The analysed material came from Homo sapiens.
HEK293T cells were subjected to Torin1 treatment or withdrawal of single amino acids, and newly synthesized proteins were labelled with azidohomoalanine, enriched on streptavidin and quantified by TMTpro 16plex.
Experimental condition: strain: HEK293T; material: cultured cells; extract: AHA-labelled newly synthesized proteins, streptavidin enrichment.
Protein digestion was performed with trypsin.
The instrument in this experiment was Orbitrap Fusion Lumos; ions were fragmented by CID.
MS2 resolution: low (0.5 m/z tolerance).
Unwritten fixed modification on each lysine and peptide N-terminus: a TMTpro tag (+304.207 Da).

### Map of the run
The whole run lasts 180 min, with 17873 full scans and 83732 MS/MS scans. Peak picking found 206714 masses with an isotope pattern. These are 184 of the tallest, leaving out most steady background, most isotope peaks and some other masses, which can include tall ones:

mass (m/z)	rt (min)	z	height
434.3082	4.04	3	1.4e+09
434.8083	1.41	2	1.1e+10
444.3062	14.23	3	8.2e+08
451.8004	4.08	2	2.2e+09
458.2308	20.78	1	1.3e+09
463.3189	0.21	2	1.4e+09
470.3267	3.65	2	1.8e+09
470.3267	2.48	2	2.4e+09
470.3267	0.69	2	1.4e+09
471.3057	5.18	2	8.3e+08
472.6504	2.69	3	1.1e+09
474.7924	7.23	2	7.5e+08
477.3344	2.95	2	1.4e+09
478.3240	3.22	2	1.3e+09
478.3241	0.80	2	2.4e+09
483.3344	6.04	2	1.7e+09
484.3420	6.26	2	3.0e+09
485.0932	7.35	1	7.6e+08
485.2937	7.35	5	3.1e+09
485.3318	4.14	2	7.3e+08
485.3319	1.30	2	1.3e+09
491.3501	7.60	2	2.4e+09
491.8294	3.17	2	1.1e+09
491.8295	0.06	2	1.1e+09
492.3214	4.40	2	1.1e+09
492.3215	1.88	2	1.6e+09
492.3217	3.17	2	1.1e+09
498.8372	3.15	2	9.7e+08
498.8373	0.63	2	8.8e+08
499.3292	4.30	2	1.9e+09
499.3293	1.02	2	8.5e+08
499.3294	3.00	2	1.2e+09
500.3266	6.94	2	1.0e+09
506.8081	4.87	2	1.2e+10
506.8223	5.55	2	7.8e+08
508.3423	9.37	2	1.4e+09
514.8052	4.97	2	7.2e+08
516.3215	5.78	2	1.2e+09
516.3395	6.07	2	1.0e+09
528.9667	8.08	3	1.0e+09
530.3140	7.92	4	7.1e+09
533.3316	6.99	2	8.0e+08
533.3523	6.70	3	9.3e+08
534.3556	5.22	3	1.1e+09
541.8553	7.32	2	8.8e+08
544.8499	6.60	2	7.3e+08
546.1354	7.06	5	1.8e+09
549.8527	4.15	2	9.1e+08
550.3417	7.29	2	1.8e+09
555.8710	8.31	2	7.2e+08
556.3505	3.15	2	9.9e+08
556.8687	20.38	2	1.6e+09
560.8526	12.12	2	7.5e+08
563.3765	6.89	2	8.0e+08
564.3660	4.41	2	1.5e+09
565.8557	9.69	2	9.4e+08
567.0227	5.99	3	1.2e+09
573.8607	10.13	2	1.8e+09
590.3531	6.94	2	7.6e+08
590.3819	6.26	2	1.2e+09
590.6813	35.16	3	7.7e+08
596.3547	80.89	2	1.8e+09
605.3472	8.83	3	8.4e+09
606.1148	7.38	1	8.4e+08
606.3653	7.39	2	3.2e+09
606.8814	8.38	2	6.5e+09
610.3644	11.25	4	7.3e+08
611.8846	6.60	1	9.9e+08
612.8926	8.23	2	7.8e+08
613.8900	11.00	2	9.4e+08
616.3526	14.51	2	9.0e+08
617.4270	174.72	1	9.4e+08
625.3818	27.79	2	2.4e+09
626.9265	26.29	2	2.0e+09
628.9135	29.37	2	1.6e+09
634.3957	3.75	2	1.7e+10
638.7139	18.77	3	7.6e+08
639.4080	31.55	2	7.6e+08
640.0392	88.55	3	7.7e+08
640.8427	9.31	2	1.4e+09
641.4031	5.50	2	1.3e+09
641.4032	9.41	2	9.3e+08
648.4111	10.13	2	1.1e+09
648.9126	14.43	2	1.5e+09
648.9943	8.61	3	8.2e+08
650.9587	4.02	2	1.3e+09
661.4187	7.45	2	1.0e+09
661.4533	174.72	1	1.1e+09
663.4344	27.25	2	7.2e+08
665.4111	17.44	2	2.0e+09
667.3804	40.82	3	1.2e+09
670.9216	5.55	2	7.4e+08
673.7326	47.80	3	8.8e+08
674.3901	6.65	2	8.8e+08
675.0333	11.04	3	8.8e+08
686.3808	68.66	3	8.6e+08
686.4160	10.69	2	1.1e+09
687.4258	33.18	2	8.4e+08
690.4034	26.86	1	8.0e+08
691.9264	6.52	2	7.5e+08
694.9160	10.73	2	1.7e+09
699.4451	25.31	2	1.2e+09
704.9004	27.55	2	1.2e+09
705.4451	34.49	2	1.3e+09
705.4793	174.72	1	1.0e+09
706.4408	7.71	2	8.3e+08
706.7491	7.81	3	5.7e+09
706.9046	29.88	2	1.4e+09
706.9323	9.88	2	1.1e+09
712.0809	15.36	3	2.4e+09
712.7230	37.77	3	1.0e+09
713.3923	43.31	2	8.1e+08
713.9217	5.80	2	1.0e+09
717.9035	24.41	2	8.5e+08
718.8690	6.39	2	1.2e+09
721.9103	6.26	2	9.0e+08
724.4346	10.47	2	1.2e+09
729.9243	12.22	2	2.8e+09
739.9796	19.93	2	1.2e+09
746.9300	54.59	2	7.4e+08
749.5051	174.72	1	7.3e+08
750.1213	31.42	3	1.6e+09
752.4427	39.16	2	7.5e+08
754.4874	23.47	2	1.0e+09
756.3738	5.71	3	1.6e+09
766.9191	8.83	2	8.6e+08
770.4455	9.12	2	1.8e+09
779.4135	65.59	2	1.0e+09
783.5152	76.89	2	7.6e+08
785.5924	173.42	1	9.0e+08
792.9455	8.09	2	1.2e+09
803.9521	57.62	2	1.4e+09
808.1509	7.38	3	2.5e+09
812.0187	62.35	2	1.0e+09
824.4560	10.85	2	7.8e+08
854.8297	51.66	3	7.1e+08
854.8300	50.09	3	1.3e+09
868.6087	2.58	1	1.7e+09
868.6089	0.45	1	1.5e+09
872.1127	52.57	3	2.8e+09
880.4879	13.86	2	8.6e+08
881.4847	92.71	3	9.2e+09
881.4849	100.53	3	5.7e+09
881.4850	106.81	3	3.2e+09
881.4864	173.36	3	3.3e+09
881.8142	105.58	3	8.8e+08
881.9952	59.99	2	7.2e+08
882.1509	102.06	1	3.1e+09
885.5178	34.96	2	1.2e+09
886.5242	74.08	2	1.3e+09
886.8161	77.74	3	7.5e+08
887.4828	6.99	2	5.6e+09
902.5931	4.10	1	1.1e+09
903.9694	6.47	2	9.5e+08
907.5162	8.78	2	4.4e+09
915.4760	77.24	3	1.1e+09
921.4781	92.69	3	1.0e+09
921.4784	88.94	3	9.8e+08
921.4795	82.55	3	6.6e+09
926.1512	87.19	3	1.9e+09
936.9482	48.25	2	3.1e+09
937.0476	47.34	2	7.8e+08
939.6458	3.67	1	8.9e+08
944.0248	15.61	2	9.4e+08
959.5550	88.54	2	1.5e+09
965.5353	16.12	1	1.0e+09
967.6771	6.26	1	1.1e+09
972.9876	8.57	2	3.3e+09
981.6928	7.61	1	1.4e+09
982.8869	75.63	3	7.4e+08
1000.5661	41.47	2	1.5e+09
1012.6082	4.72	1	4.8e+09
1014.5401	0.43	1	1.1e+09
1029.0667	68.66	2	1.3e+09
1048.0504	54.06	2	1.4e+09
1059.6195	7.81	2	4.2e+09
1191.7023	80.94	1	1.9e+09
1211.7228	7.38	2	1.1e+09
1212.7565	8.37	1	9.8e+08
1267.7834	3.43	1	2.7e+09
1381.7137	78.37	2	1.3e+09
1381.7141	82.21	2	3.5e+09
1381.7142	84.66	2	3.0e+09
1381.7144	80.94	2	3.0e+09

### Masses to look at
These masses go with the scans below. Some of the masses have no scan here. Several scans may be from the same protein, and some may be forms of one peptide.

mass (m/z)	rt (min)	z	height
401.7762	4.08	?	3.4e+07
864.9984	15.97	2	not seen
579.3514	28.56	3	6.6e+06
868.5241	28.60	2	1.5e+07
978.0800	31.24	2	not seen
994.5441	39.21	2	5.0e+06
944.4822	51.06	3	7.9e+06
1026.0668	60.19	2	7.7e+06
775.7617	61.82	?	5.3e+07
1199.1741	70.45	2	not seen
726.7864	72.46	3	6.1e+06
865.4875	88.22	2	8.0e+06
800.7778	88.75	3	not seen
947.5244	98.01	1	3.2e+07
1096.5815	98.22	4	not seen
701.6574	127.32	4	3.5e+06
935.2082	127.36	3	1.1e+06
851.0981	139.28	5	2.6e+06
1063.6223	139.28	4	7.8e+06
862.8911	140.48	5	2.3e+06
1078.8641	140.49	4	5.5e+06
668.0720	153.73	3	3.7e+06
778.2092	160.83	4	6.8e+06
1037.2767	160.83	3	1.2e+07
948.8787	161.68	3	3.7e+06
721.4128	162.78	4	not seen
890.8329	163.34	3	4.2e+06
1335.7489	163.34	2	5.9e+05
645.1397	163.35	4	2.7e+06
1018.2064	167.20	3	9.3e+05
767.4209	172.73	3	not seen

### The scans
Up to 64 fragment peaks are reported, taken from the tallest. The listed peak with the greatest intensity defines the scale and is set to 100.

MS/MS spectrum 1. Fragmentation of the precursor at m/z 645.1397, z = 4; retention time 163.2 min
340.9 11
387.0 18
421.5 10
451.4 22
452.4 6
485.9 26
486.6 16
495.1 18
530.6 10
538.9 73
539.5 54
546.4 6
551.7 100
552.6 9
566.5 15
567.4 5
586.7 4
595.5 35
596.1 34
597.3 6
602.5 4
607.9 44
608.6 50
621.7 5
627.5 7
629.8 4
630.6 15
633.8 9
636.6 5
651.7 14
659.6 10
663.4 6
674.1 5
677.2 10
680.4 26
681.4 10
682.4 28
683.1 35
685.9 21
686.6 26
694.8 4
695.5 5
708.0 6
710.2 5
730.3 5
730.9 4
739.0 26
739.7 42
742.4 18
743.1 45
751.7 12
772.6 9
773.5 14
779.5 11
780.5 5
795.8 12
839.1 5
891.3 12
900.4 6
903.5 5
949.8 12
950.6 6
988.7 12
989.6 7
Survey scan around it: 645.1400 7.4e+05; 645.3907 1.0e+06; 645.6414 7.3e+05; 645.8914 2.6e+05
Ion assignments:
451.4 y1 +K
566.5 y2 +D
680.4 y3 +N
340.9 y3++
779.5 y4 +V
538.9 y7++ +PSI
595.5 y8++ +L
682.4 y10++ +SS
739.0 y11++ +I
795.8 y12++ +I
546.4 b2 +QI
659.6 b3 +I
772.6 b4 +I
988.7 b6 +SE
651.7 b9++ +IIS
751.7 b11++ +SL
900.4 b14++ +PSI
949.8 b15++ +V
663.4 y3-NH3
891.3 b14-H2O++
452.4 y1 isotope
567.4 y2 isotope
681.4 y3 isotope
780.5 y4 isotope
989.6 b6 isotope
Likeliest peptide: QIIISEIISSLPSIVNDK
Estimated probability: 99%

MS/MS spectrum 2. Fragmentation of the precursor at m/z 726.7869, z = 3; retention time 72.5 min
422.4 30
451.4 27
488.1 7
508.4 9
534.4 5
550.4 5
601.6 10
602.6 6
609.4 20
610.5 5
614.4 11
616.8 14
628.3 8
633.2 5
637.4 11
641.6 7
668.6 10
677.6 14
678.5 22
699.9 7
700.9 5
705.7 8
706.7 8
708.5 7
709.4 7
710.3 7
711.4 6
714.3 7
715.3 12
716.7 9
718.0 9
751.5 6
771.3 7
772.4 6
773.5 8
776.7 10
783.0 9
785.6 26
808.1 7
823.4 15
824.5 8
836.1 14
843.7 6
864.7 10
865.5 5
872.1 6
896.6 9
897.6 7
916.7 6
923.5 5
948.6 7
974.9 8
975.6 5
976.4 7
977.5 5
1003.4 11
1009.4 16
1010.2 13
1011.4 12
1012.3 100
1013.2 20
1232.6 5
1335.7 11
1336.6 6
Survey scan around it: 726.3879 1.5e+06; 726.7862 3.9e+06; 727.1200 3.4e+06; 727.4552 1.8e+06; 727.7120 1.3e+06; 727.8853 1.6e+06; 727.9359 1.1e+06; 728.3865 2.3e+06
Ion assignments:
451.4 y1 +K
508.4 y2 +G
609.4 y3 +T
751.5 y8++
808.1 y9++ +I
872.1 y10++ +Q
677.6 b3 +MQI
923.5 b5 +FV
785.6 b8++ +KTL
836.1 b9++ +T
864.7 b10++ +G
776.7 b8-H2O++
610.5 y3 isotope
Likeliest peptide: MQIFVKTLTGK
Estimated probability: 99%

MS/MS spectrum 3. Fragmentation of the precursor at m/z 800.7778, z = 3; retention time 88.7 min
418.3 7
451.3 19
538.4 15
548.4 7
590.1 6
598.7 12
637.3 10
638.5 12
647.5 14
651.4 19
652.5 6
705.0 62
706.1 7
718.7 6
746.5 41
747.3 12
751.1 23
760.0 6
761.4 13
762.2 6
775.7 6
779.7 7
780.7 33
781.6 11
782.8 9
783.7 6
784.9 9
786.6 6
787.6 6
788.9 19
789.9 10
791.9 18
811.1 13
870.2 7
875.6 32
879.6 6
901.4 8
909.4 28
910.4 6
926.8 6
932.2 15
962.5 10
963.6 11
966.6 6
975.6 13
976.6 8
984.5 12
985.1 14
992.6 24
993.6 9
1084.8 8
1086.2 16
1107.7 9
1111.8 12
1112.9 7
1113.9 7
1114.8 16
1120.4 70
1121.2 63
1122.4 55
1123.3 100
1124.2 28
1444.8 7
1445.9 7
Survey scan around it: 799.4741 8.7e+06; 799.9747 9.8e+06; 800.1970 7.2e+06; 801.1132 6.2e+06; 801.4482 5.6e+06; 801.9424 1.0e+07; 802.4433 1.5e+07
Ion assignments:
451.3 y1 +K
538.4 y2 +S
879.6 y5 +VEL
992.6 y6 +L
1107.7 y7 +D
746.5 y10++ +LRD
984.5 y14++
909.4 b5
590.1 b7++ +LR
647.5 b8++ +D
705.0 b9++ +D
761.4 b10++ +L
932.2 b13++ +VEL
638.5 b8-H2O++
966.6 b14-H2O++
651.4 y3 or b3
811.1 b11++ or y11++
875.6 b12++ or y12++
910.4 b5 isotope
993.6 y6 isotope
Likeliest peptide: QAFEELRDDLVELSK
Estimated probability: 99%

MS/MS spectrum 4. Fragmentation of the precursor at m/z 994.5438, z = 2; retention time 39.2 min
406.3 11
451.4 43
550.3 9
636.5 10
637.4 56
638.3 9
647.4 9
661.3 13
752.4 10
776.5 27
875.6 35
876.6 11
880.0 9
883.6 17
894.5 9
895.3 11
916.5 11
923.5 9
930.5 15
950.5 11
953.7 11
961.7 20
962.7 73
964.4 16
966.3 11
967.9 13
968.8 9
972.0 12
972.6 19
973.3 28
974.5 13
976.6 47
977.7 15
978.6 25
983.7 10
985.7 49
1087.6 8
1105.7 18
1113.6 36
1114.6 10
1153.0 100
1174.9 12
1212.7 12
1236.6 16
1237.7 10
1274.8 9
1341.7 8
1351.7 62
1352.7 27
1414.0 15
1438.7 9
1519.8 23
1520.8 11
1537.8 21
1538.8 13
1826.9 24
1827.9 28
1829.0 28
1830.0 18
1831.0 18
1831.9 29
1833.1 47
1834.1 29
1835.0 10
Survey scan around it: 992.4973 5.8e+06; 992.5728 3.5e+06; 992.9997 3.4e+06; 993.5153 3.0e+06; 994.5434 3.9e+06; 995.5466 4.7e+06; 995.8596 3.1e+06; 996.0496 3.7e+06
Ion assignments:
451.4 y1 +K
550.3 y2 +V
637.4 y3 +S
752.4 y4 +D
883.6 y5 +M
1113.6 y7 +TE
1212.7 y8 +V
1341.7 y9 +E
406.3 b1 +T
647.4 b3 +LQ
776.5 b4 +E
875.6 b5 +V
976.6 b6 +T
1105.7 b7 +E
1236.6 b8 +M
1351.7 b9 +D
1438.7 b10 +S
1537.8 b11 +V
1087.6 b7-H2O
1519.8 b11-H2O
985.7 precursor-H2O++
638.3 y3 isotope
876.6 b5 isotope
977.7 b6 isotope
1114.6 y7 isotope
1237.7 b8 isotope
1352.7 b9 isotope
1538.8 b11 isotope
Likeliest peptide: TLQEVTEMDSVK
Estimated probability: 99%

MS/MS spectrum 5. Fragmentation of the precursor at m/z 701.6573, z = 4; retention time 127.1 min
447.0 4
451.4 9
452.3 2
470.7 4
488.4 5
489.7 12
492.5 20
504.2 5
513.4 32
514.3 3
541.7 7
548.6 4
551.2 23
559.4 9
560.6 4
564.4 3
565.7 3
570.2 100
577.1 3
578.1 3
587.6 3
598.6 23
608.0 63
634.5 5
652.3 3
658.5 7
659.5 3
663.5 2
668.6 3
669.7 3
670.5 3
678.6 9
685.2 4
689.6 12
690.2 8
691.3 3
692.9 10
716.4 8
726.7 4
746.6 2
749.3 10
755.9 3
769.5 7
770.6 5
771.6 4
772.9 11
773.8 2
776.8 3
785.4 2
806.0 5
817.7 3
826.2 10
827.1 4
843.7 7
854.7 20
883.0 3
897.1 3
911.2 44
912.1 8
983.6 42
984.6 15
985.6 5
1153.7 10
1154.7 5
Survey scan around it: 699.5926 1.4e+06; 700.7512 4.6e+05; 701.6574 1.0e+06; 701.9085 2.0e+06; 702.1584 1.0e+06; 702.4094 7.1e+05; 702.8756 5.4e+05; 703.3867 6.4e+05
Ion assignments:
488.4 y4
559.4 y5 +A
658.5 y6 +V
983.6 y9 +PDL
492.5 y9++
1153.7 y11 +GL
513.4 b12+++
826.2 b13++ +L
551.2 b13+++
854.7 b14++ +G
570.2 b14+++
911.2 b15++ +L
608.0 b15+++
678.6 b17+++ +PD
716.4 b18+++ +L
749.3 b19+++ +V
772.9 b20+++ +A
560.6 y5 isotope
659.5 y6 isotope
984.6 y9 isotope
1154.7 y11 isotope
Likeliest peptide: RDELLAQHAAGALGLPDLVAVLTR
Estimated probability: 99%

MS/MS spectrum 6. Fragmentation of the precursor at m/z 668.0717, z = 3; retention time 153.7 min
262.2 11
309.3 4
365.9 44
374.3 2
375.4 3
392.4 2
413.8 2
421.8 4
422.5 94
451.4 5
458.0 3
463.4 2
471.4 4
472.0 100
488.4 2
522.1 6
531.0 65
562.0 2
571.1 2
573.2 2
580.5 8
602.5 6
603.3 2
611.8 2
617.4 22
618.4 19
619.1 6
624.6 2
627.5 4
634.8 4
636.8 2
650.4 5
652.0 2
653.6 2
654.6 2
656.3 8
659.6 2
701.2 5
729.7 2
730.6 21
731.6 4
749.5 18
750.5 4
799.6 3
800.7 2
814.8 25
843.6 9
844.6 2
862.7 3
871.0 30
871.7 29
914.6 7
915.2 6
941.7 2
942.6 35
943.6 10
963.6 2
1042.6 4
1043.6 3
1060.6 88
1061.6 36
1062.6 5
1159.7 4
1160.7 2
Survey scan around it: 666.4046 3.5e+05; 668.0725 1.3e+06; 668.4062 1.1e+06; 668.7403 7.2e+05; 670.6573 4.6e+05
Ion assignments:
262.2 y2 +SR
488.4 y4 +LL
602.5 y5 +N
749.5 y6 +F
862.7 y7 +L
963.6 y8 +T
1060.6 y9 +P
531.0 y9++
1159.7 y10 +V
580.5 y10++
392.4 b1 +S
617.4 b3 +PQ
730.6 b4 +I
365.9 b4++
843.6 b5 +L
422.5 b5++
942.6 b6 +V
472.0 b6++
627.5 b9++ +PTL
701.2 b10++ +F
814.8 b12++ +NL
871.0 b13++ +L
1042.6 y9-H2O
562.0 b8-H2O++
603.3 y5 isotope
750.5 y6 isotope
943.6 b6 isotope
1043.6 y9-H2O isotope
1061.6 y9 isotope
1160.7 y10 isotope
Likeliest peptide: SPQILVPTLFNLLSR
Estimated probability: 99%

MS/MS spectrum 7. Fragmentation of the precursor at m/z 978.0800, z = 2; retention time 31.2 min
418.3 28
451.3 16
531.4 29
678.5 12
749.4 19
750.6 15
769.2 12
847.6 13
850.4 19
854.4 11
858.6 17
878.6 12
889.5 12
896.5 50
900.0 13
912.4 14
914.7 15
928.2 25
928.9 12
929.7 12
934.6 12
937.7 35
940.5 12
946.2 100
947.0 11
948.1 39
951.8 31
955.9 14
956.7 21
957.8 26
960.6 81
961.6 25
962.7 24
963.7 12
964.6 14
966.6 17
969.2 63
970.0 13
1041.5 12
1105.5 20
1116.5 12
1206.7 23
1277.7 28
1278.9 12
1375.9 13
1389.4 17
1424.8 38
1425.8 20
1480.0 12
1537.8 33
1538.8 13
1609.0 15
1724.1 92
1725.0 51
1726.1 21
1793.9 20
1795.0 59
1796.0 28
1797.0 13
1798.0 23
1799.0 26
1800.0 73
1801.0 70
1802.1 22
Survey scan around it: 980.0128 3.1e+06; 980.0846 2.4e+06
Ion assignments:
1206.7 y8
1277.7 y9 +A
1424.8 y10 +F
1537.8 y11 +I
418.3 b1 +L
531.4 b2 +I
678.5 b3 +F
749.4 b4 +A
1480.0 b8
1609.0 b9 +E
1724.1 b10 +D
969.2 precursor-H2O++
1278.9 y9 isotope
1425.8 y10 isotope
1538.8 y11 isotope
1725.0 b10 isotope
Likeliest peptide: LIFAGKQLEDGR
Estimated probability: 99%

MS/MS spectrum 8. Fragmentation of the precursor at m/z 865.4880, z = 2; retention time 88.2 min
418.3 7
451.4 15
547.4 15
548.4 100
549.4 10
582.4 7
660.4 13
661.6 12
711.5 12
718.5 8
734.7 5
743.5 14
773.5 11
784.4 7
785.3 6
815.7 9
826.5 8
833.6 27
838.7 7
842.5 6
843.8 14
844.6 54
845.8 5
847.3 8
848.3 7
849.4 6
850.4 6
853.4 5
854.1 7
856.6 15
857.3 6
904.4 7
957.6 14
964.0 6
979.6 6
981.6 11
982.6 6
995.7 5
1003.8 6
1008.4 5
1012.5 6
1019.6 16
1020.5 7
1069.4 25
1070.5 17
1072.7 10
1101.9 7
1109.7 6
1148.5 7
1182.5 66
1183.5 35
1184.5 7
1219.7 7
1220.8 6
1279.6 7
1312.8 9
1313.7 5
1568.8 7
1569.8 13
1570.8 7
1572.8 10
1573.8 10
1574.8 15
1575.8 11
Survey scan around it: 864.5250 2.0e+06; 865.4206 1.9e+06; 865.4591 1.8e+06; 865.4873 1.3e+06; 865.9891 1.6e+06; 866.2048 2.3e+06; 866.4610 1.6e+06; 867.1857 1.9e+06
Ion assignments:
451.4 y1 +K
582.4 y2 +M
711.5 y3 +E
826.5 y4 +D
957.6 y5 +M
1312.8 y8 +ELI
418.3 b1 +L
547.4 b2 +E
660.4 b3 +L
773.5 b4 +I
904.4 b5 +M
1019.6 b6 +D
1148.5 b7 +E
1279.6 b8 +M
856.6 precursor-H2O++
1020.5 b6 isotope
1313.7 y8 isotope
Likeliest peptide: LELIMDEMK
Estimated probability: 99%

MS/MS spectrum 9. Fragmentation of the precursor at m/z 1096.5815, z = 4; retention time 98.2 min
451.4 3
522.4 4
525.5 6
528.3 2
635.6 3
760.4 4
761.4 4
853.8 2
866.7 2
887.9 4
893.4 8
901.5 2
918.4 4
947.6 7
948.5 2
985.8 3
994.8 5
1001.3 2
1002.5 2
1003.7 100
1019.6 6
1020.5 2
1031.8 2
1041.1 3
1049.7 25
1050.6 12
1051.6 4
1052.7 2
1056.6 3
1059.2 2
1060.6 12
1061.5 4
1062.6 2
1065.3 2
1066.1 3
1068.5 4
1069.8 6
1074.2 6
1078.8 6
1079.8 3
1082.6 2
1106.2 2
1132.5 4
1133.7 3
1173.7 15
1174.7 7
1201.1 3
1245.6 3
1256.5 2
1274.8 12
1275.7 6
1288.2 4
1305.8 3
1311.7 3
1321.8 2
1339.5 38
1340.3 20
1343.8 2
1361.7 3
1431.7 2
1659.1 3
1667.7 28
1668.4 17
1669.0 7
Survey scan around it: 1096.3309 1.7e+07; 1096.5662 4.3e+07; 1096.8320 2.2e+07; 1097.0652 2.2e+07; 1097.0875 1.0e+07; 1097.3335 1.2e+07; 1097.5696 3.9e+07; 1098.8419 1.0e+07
Ion assignments:
451.4 y1 +K
522.4 y2 +A
635.6 y3 +L
1049.7 y7
760.4 b4
1059.2 b16++
1339.5 b18++ +QK
1667.7 b24++
1060.6 y14-H2O++
1050.6 y7 isotope
Likeliest peptide: GWVLGPNNYYSFASQQQKPEDTTIPSTELAK at M+1
Estimated probability: 65%
Close rivals: GWVLGPNNYYSFASQQ(deam)QKPEDTTIPSTELAK (confidence 5%)
The 1 Da shift has two readings: isotope or deamidation.

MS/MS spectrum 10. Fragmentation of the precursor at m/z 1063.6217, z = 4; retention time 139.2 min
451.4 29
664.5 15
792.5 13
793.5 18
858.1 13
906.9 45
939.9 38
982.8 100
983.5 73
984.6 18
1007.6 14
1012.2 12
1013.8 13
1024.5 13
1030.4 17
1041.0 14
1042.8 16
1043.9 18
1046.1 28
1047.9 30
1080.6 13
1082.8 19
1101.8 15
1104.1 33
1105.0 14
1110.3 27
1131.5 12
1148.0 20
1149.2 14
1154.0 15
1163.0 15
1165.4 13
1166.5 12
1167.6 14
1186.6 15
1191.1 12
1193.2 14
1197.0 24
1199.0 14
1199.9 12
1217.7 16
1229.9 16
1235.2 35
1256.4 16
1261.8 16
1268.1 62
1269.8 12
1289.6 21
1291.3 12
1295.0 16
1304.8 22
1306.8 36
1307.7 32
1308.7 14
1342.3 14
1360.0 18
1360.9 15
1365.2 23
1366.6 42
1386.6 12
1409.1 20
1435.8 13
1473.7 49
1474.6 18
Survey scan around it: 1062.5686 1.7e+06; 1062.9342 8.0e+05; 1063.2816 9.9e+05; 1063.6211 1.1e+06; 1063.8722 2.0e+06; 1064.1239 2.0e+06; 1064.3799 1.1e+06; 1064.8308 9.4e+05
Ion assignments:
451.4 y1 +K
664.5 y3 +NV
793.5 y4 +E
1007.6 y6 +TI
1306.8 y9 +PSD
1435.8 y10 +E
1291.3 y18++
1131.5 b12++
792.5 b13+++ +I
1295.0 b15++ +TL
1409.1 b17++ +EV
1473.7 b18++ +E
982.8 b18+++
1154.0 b23+++
1197.0 b24+++ +E
1268.1 b26+++ +NV
906.9 b16+++ or y5
939.9 y14++ or b17+++
1307.7 y9 isotope
Likeliest peptide: MQIFVKTLTGKTITLEVEPSDTIENVK
Estimated probability: 99%

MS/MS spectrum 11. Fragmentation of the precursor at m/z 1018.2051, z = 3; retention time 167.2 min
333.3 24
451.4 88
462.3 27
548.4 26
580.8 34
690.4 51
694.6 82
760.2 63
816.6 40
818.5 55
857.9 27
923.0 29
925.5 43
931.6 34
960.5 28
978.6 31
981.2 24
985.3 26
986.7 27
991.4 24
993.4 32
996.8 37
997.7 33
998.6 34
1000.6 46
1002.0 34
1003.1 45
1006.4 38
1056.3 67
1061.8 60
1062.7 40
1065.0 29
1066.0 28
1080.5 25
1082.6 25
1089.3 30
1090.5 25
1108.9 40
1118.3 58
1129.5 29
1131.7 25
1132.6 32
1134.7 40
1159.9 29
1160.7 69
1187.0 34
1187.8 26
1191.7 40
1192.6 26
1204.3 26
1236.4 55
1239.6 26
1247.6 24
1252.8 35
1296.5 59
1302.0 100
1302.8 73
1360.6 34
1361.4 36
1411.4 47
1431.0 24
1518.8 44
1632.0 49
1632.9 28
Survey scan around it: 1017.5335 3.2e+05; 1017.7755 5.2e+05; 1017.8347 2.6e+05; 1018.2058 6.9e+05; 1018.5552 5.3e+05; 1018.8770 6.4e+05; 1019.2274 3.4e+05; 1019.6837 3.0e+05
Ion assignments:
333.3 y3 +TGR
462.3 y4 +E
690.4 y6 +DL
818.5 y7 +Q
931.6 y8 +L
1191.7 y10 +EM
1160.7 b8
1247.6 b9 +S
1518.8 b12 +SAI
760.2 b12++
1632.0 b13 +I
816.6 b13++
1061.8 b17++
1118.3 b18++ +L
1239.6 b20++ +QD
1296.5 b21++ +L
1360.6 b22++ +E
1411.4 b23++ +T
857.9 b14-H2O++
1431.0 b24-H2O++
1192.6 y10 isotope
1632.9 b13 isotope
Likeliest peptide: QITASELLSSAIITEEMLQDLETGR
Estimated probability: 99%

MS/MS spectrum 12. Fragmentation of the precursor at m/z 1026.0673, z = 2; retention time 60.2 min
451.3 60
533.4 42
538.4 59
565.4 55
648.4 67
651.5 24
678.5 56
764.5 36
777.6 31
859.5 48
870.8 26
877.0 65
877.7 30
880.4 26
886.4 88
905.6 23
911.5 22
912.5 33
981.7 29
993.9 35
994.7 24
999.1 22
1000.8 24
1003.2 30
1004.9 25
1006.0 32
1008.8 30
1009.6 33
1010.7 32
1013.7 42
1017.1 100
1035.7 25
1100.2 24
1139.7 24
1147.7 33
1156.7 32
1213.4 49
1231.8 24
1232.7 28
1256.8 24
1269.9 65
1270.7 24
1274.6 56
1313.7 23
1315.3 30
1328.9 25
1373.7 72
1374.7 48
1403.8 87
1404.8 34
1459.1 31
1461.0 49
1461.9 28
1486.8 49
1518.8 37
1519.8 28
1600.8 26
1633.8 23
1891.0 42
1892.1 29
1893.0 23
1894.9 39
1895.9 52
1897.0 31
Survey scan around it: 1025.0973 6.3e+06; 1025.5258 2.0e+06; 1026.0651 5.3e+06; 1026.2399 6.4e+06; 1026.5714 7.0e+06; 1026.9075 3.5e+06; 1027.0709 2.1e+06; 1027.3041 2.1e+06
Ion assignments:
451.3 y1 +K
565.4 y2 +N
678.5 y3 +I
777.6 y4 +V
905.6 y5 +Q
1139.7 y7 +SF
1403.8 y9 +TY
1518.8 y10 +D
1633.8 y11 +D
533.4 b2 +LD
648.4 b3 +D
912.5 b5 +TY
1274.6 b8 +SFQ
1373.7 b9 +V
1486.8 b10 +I
1600.8 b11 +N
1035.7 y6-NH3
1017.1 precursor-H2O++
1374.7 b9 isotope
1404.8 y9 isotope
1519.8 y10 isotope
Likeliest peptide: LDDTYSFQVINK
Estimated probability: 99%

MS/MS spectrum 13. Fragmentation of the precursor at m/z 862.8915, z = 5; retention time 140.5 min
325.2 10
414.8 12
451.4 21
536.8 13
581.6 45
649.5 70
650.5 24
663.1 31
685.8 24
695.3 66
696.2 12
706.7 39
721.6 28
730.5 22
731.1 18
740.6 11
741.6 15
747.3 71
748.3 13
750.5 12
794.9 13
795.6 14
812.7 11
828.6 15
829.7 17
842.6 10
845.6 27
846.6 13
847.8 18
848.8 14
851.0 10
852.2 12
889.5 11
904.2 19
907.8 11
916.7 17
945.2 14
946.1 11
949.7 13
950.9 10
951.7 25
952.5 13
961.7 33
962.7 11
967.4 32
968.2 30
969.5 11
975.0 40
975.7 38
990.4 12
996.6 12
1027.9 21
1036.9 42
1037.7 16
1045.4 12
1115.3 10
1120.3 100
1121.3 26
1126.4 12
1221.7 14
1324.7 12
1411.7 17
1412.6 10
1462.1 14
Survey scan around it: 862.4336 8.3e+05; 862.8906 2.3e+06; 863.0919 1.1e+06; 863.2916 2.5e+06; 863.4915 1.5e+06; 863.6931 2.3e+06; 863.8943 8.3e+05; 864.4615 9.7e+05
Ion assignments:
451.4 y1 +K
649.5 y3 +PT
325.2 y3++
750.5 y4 +T
695.3 y10++
730.5 y11++ +A
845.6 y13++ +TE
1036.9 y17++
967.4 y22+++
996.6 y23+++ +S
961.7 b7
581.6 b9++ +EA
1324.7 b10 +Y
663.1 b10++
1411.7 b11 +S
706.7 b11++
1120.3 b16++
1462.1 b23++
951.7 y6-NH3
650.5 y3 isotope
952.5 y6-NH3 isotope
962.7 b7 isotope
1412.6 b11 isotope
Likeliest peptide: LAGAWASEAYSPQGLKPVVSTEAPPIIFATPTK
Estimated probability: 90%

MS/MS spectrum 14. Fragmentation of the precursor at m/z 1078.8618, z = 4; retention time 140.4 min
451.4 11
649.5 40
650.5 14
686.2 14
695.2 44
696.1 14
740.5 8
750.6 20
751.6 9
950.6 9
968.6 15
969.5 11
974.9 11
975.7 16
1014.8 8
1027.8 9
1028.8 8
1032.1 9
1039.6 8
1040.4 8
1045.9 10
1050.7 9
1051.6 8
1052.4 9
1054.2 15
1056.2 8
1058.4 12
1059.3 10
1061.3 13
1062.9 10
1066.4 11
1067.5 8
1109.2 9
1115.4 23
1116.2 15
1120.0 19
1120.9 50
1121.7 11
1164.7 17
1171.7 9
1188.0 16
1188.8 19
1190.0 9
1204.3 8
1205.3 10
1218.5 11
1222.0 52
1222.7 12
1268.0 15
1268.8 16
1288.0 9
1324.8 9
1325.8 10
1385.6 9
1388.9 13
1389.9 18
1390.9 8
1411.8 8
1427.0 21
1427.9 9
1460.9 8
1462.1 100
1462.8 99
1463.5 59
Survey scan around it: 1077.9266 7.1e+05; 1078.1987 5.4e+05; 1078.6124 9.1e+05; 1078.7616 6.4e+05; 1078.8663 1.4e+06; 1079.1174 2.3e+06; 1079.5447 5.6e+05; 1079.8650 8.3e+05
Ion assignments:
451.4 y1 +K
649.5 y3 +PT
750.6 y4 +T
968.6 y6 +FA
1388.9 y10
695.2 y10++
1324.8 b10
1411.8 b11 +S
1218.5 b18++
1268.0 b19++ +V
1462.1 b23++
950.6 y6-H2O
650.5 y3 isotope
751.6 y4 isotope
969.5 y6 isotope
Likeliest peptide: LAGAWASEAYSPQGLKPVVSTEAPPIIFATPTK at M+2
Estimated probability: 75%
Close rivals: LAGAWASEAYSPQ(deam)GLKPVVSTEAPPIIFATPTK at M+1 (confidence 10%)
The 1 Da shift has two readings: isotope or deamidation.

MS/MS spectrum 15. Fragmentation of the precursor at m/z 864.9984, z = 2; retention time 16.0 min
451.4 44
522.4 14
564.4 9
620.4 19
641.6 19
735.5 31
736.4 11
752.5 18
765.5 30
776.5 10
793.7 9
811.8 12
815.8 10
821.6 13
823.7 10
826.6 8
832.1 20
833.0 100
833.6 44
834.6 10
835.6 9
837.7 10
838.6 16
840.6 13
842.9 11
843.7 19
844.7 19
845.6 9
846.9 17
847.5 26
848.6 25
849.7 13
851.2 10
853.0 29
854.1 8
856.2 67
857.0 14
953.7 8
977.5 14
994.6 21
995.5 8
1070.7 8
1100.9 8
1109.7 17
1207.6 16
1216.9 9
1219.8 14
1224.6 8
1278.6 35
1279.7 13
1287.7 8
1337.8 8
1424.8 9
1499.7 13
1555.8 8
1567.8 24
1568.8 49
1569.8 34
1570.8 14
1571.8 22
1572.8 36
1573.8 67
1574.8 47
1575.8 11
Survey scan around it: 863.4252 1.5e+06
Ion assignments:
451.4 y1 +K
564.4 y2 +L
1287.7 y8
1278.6 b8
856.2 precursor-H2O++
1279.7 b8 isotope
Likeliest peptide: HYGFNEILK
Estimated probability: 55%

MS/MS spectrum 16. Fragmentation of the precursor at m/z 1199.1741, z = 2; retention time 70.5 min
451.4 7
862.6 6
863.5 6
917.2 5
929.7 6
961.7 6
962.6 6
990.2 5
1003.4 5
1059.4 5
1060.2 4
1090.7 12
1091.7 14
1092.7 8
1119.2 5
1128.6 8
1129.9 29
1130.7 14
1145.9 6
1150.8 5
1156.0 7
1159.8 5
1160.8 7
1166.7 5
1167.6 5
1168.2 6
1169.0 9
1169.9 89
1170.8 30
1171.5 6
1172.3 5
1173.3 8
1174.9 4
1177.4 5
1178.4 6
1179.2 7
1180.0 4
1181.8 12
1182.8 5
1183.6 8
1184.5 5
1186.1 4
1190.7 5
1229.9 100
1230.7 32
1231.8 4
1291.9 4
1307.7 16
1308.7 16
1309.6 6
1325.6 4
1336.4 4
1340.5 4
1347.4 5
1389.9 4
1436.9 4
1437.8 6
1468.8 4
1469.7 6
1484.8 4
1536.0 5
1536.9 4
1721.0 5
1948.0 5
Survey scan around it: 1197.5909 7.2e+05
Ion assignments:
451.4 y1 +K
1307.7 y9
1436.9 y10 +E
1536.0 y11 +V
862.6 b5
961.7 b6 +V
1090.7 b7 +E
1389.9 b10 +PSD
1169.9 b8-H2O
1159.8 a8
1170.8 b8-H2O isotope
1308.7 y9 isotope
1536.9 y11 isotope
Likeliest peptide: TITLEVEPSDTIEN(deam)VK
Estimated probability: 25%

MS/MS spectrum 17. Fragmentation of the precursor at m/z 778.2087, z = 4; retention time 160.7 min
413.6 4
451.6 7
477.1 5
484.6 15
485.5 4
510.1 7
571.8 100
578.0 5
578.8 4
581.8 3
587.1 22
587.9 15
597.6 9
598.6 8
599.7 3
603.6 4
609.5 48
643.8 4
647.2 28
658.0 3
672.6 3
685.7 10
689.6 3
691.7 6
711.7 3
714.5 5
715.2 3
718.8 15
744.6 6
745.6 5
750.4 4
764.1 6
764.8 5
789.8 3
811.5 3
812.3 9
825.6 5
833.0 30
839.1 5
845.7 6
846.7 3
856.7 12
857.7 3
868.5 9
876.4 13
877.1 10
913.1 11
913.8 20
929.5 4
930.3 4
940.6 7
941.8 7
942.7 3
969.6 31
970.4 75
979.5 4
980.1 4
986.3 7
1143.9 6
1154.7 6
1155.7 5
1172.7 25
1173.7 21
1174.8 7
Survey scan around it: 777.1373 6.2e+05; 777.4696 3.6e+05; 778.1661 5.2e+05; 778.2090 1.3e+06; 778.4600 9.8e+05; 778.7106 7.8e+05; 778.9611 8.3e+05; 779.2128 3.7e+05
Ion assignments:
484.6 y4
597.6 y5 +I
744.6 y6 +F
845.7 y7 +T
587.1 y10++ +PTE
856.7 b10++
913.1 b11++ +L
969.6 b12++ +L
833.0 y15-H2O++
1172.7 y10 or y18++
485.5 y4 isotope
846.7 y7 isotope
Likeliest peptide: AYDLLDKVNALLPTETFIPVIR
Estimated probability: 90%

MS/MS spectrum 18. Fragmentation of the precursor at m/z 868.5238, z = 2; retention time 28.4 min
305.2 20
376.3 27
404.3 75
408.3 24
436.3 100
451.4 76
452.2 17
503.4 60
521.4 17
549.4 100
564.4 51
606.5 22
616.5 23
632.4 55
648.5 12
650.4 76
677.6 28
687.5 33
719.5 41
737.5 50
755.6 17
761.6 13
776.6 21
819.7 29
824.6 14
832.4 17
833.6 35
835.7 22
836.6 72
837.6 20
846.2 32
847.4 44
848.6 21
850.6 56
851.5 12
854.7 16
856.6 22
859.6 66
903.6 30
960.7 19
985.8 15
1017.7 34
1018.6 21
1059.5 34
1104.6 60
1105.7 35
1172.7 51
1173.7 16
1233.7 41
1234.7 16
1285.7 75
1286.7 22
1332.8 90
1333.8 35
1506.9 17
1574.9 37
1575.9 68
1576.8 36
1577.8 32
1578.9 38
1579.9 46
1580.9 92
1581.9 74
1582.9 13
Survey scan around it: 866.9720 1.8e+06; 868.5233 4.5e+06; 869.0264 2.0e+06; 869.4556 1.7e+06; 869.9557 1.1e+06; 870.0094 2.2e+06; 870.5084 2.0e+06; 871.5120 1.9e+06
Ion assignments:
451.4 y1 +K
564.4 y2 +L
677.6 y3 +I
903.6 y5 +PE
960.7 y6 +G
1017.7 y7 +G
1104.6 y8 +S
1233.7 y9 +E
1332.8 y10 +V
404.3 b1 +V
503.4 b2 +V
632.4 b3 +E
719.5 b4 +S
776.6 b5 +G
833.6 b6 +G
1059.5 b8 +PE
1172.7 b9 +I
1285.7 b10 +L
376.3 a1
859.6 precursor-H2O++
452.2 y1 isotope
1018.6 y7 isotope
1105.7 y8 isotope
1173.7 b9 isotope
1234.7 y9 isotope
1286.7 b10 isotope
1333.8 y10 isotope
Likeliest peptide: VVESGGPEILK
Estimated probability: 99%

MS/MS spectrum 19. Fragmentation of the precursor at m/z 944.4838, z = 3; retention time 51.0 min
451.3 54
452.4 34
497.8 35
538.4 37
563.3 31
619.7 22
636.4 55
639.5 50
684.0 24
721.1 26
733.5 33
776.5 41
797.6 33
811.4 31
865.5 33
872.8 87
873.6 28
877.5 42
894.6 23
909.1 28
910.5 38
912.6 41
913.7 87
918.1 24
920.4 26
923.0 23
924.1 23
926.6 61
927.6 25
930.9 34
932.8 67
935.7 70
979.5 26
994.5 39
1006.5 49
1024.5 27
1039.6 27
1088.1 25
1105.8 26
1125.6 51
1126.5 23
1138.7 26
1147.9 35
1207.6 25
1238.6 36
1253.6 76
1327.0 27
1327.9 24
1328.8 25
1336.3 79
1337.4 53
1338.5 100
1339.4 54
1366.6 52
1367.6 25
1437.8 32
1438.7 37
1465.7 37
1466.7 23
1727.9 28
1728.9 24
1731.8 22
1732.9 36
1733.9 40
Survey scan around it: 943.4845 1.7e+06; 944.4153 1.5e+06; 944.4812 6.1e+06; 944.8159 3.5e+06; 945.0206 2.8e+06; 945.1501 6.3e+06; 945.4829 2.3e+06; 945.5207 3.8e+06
Ion assignments:
451.3 y1 +K
538.4 y2 +S
639.5 y3 +T
776.5 y4 +H
877.5 y5 +T
1006.5 y6 +E
1105.8 y7 +V
797.6 y11++
865.5 b5
994.5 b6 +E
1125.6 b7 +M
1238.6 b8 +L
1366.6 b9 +Q
913.7 b13++
1147.9 b17++
1039.6 y15-H2O++
1088.1 b16-H2O++
1138.7 b17-H2O++
684.0 b9++ or y9++
733.5 y10++ or b10++
1465.7 b10 or y10
1126.5 b7 isotope
1367.6 b9 isotope
Likeliest peptide: SESQEEMLQVFNVETHTSK
Estimated probability: 99%

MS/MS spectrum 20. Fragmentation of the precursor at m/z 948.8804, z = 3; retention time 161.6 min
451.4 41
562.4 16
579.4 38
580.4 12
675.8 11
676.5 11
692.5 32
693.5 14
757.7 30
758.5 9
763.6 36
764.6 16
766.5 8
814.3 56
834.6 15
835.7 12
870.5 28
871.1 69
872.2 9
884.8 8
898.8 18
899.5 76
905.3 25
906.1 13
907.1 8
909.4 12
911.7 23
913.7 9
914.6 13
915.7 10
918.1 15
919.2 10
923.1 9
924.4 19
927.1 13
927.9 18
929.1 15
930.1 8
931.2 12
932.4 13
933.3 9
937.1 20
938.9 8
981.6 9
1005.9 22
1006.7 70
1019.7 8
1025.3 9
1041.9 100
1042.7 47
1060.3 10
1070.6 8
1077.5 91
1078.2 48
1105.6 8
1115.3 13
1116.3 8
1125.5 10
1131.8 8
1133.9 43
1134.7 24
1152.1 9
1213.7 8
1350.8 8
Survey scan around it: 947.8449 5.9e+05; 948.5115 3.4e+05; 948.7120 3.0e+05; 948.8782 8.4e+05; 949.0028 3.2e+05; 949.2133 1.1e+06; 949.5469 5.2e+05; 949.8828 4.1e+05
Ion assignments:
451.4 y1 +K
579.4 y2 +Q
692.5 y3 +L
763.6 y4 +A
834.6 y5 +A
1213.7 y20++
1350.8 b10
675.8 b10++
757.7 b11++ +Y
814.3 b12++ +L
870.5 b13++ +L
1041.9 b17++
1077.5 b18++ +A
1133.9 b19++ +L
580.4 y2 isotope
693.5 y3 isotope
764.6 y4 isotope
Likeliest peptide: NTSELVSSEVYLLSALAALQK
Estimated probability: 90%

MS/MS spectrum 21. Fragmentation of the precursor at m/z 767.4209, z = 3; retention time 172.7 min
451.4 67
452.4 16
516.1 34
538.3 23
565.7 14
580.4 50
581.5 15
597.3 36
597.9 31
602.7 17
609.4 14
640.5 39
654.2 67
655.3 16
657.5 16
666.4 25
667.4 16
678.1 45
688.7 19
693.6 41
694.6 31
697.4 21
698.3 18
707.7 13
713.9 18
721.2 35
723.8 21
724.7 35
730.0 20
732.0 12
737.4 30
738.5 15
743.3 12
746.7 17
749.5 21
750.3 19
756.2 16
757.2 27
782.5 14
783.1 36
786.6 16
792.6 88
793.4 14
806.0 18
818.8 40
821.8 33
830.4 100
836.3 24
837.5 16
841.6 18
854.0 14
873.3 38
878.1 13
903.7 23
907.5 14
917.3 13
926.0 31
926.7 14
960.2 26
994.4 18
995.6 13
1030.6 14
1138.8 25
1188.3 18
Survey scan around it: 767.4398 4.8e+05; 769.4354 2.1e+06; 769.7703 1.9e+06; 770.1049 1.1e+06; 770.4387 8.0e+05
Ion assignments:
451.4 y3 +M(ox)ER
538.3 y4 +S
666.4 y5 +Q
737.4 y6 +A
836.3 y7 +V
907.5 y8 +A
994.4 y9 +S
721.2 y13++
1030.6 b7
654.2 b9++ +YI
697.4 b10++ +S
782.5 b12++ +AV
926.0 b15++ +AQS
873.3 b14-H2O++
452.4 y3 isotope
738.5 y6 isotope
837.5 y7 isotope
995.6 y9 isotope
Likeliest peptide: LLETVLGYISAVAQSM(ox)ER
Estimated probability: 90%

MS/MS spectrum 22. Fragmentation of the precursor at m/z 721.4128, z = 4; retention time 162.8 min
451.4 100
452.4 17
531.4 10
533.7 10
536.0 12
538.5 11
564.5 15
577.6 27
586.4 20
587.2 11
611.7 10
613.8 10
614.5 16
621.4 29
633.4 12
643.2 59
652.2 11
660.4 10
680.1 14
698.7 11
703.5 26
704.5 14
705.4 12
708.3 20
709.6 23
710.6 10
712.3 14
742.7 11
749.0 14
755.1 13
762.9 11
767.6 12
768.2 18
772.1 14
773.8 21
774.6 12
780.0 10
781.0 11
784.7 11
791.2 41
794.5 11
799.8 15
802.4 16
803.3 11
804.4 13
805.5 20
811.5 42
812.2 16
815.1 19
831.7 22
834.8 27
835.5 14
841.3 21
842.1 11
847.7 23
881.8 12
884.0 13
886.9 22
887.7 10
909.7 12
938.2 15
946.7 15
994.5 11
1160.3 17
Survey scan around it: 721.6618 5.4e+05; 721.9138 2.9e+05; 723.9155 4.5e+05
Ion assignments:
451.4 y1 +K
564.5 y2 +I
621.4 y3 +G
791.2 y11++
847.7 y12++ +I
531.4 b2 +LL
773.8 b4 +EI
781.0 b11++
831.7 b12++ +T
946.7 b14++ +ET
1160.3 b18++
452.4 y1 isotope
Likeliest peptide: LLEIITTTIEETETQNQGIK
Estimated probability: 99%

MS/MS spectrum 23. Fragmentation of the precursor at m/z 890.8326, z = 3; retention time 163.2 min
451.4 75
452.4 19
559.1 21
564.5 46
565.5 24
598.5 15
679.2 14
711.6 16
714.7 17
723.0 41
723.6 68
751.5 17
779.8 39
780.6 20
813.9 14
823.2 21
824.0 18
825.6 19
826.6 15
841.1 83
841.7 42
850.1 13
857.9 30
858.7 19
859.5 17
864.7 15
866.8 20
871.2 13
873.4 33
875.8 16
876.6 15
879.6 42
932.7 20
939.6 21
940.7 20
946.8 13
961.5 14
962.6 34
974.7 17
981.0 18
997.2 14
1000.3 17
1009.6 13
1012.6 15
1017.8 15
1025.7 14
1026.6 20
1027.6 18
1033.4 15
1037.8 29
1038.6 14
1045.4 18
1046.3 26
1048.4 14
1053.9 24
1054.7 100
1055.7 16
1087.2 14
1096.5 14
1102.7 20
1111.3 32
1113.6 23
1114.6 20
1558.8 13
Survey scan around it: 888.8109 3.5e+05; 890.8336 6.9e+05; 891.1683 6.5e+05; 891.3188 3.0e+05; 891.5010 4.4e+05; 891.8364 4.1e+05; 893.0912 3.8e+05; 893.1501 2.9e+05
Ion assignments:
451.4 y1 +K
564.5 y2 +L
711.6 y3 +F
825.6 y4 +N
939.6 y5 +N
1026.6 y6 +S
1113.6 y7 +S
751.5 b4
723.0 b10++
779.8 b11++ +L
823.2 b12++ +S
866.8 b13++ +S
1009.6 y6-NH3
1114.6 y7 isotope
Likeliest peptide: FLSVSFMSQLLSSNNFLK
Estimated probability: 99%

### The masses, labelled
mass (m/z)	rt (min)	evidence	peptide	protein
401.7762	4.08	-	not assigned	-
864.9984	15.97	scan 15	HYGFNEILK (uncertain)	TBC1D15, if the peptide is right
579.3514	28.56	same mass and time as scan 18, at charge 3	VVESGGPEILK	HEATR1
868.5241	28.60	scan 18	VVESGGPEILK	HEATR1
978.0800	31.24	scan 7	LIFAGKQLEDGR	UBA52 (or a close relative)
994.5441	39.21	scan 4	TLQEVTEMDSVK	EPPK1
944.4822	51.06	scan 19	SESQEEMLQVFNVETHTSK	HEATR1
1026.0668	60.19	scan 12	LDDTYSFQVINK	HEATR1
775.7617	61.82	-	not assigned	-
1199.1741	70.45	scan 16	TITLEVEPSDTIEN(deam)VK (only a guess)	UBA52 (or a close relative), if the peptide is right
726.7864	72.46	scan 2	MQIFVKTLTGK	UBA52 (or a close relative)
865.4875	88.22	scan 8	LELIMDEMK	PUM3
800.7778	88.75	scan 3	QAFEELRDDLVELSK	PUM3
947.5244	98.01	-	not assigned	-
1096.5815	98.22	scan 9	GWVLGPNNYYSFASQQQKPEDTTIPSTELAK at M+1 (uncertain)	PSMD8, if the peptide is right
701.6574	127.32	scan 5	RDELLAQHAAGALGLPDLVAVLTR	EPPK1
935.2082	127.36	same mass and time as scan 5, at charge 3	RDELLAQHAAGALGLPDLVAVLTR	EPPK1
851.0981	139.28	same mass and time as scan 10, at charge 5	MQIFVKTLTGKTITLEVEPSDTIENVK	UBA52 (or a close relative)
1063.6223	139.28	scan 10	MQIFVKTLTGKTITLEVEPSDTIENVK	UBA52 (or a close relative)
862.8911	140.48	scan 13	LAGAWASEAYSPQGLKPVVSTEAPPIIFATPTK	COX7A2L
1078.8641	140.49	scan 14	LAGAWASEAYSPQGLKPVVSTEAPPIIFATPTK at M+2 (uncertain)	COX7A2L
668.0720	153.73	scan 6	SPQILVPTLFNLLSR	HEATR1
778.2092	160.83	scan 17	AYDLLDKVNALLPTETFIPVIR	HEATR1
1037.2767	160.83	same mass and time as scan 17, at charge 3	AYDLLDKVNALLPTETFIPVIR	HEATR1
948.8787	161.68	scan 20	NTSELVSSEVYLLSALAALQK	HEATR1
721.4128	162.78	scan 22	LLEIITTTIEETETQNQGIK	EPPK1
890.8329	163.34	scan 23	FLSVSFMSQLLSSNNFLK	HEATR1
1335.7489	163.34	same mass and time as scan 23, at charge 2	FLSVSFMSQLLSSNNFLK	HEATR1
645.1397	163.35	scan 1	QIIISEIISSLPSIVNDK	PUM3
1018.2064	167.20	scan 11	QITASELLSSAIITEEMLQDLETGR	EPPK1
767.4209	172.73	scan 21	LLETVLGYISAVAQSM(ox)ER	HEATR1

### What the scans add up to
- Scans 1, 3 and 8: 3 peptides of Pumilio homolog 3 (PUM3, Q15397). These scans cover residues 197-211, 302-310 and 419-436 of its 648 residues.
- Scans 2, 7 and 10: 3 peptides of Ubiquitin-ribosomal protein eL40 fusion protein (UBA52, P62987). These scans cover residues 1-27 and 43-54 of its 128 residues. Each could also come from a close relative. Scan 16 may belong here too.
- Scans 4, 5, 11 and 22: 4 peptides of Epiplakin (EPPK1, P58107). These scans cover residues 1827-1846, 2180-2204, 2673-2696 and 2742-2753 of its 5088 residues.
- Scans 6, 12, 17, 18, 19, 20, 21 and 23: 8 peptides of HEAT repeat-containing protein 1 (HEATR1, Q9H583). These scans cover residues 1222-1236, 1337-1348, 1490-1508, 1515-1532, 1534-1544, 1550-1567, 1584-1605 and 1746-1766 of its 2144 residues.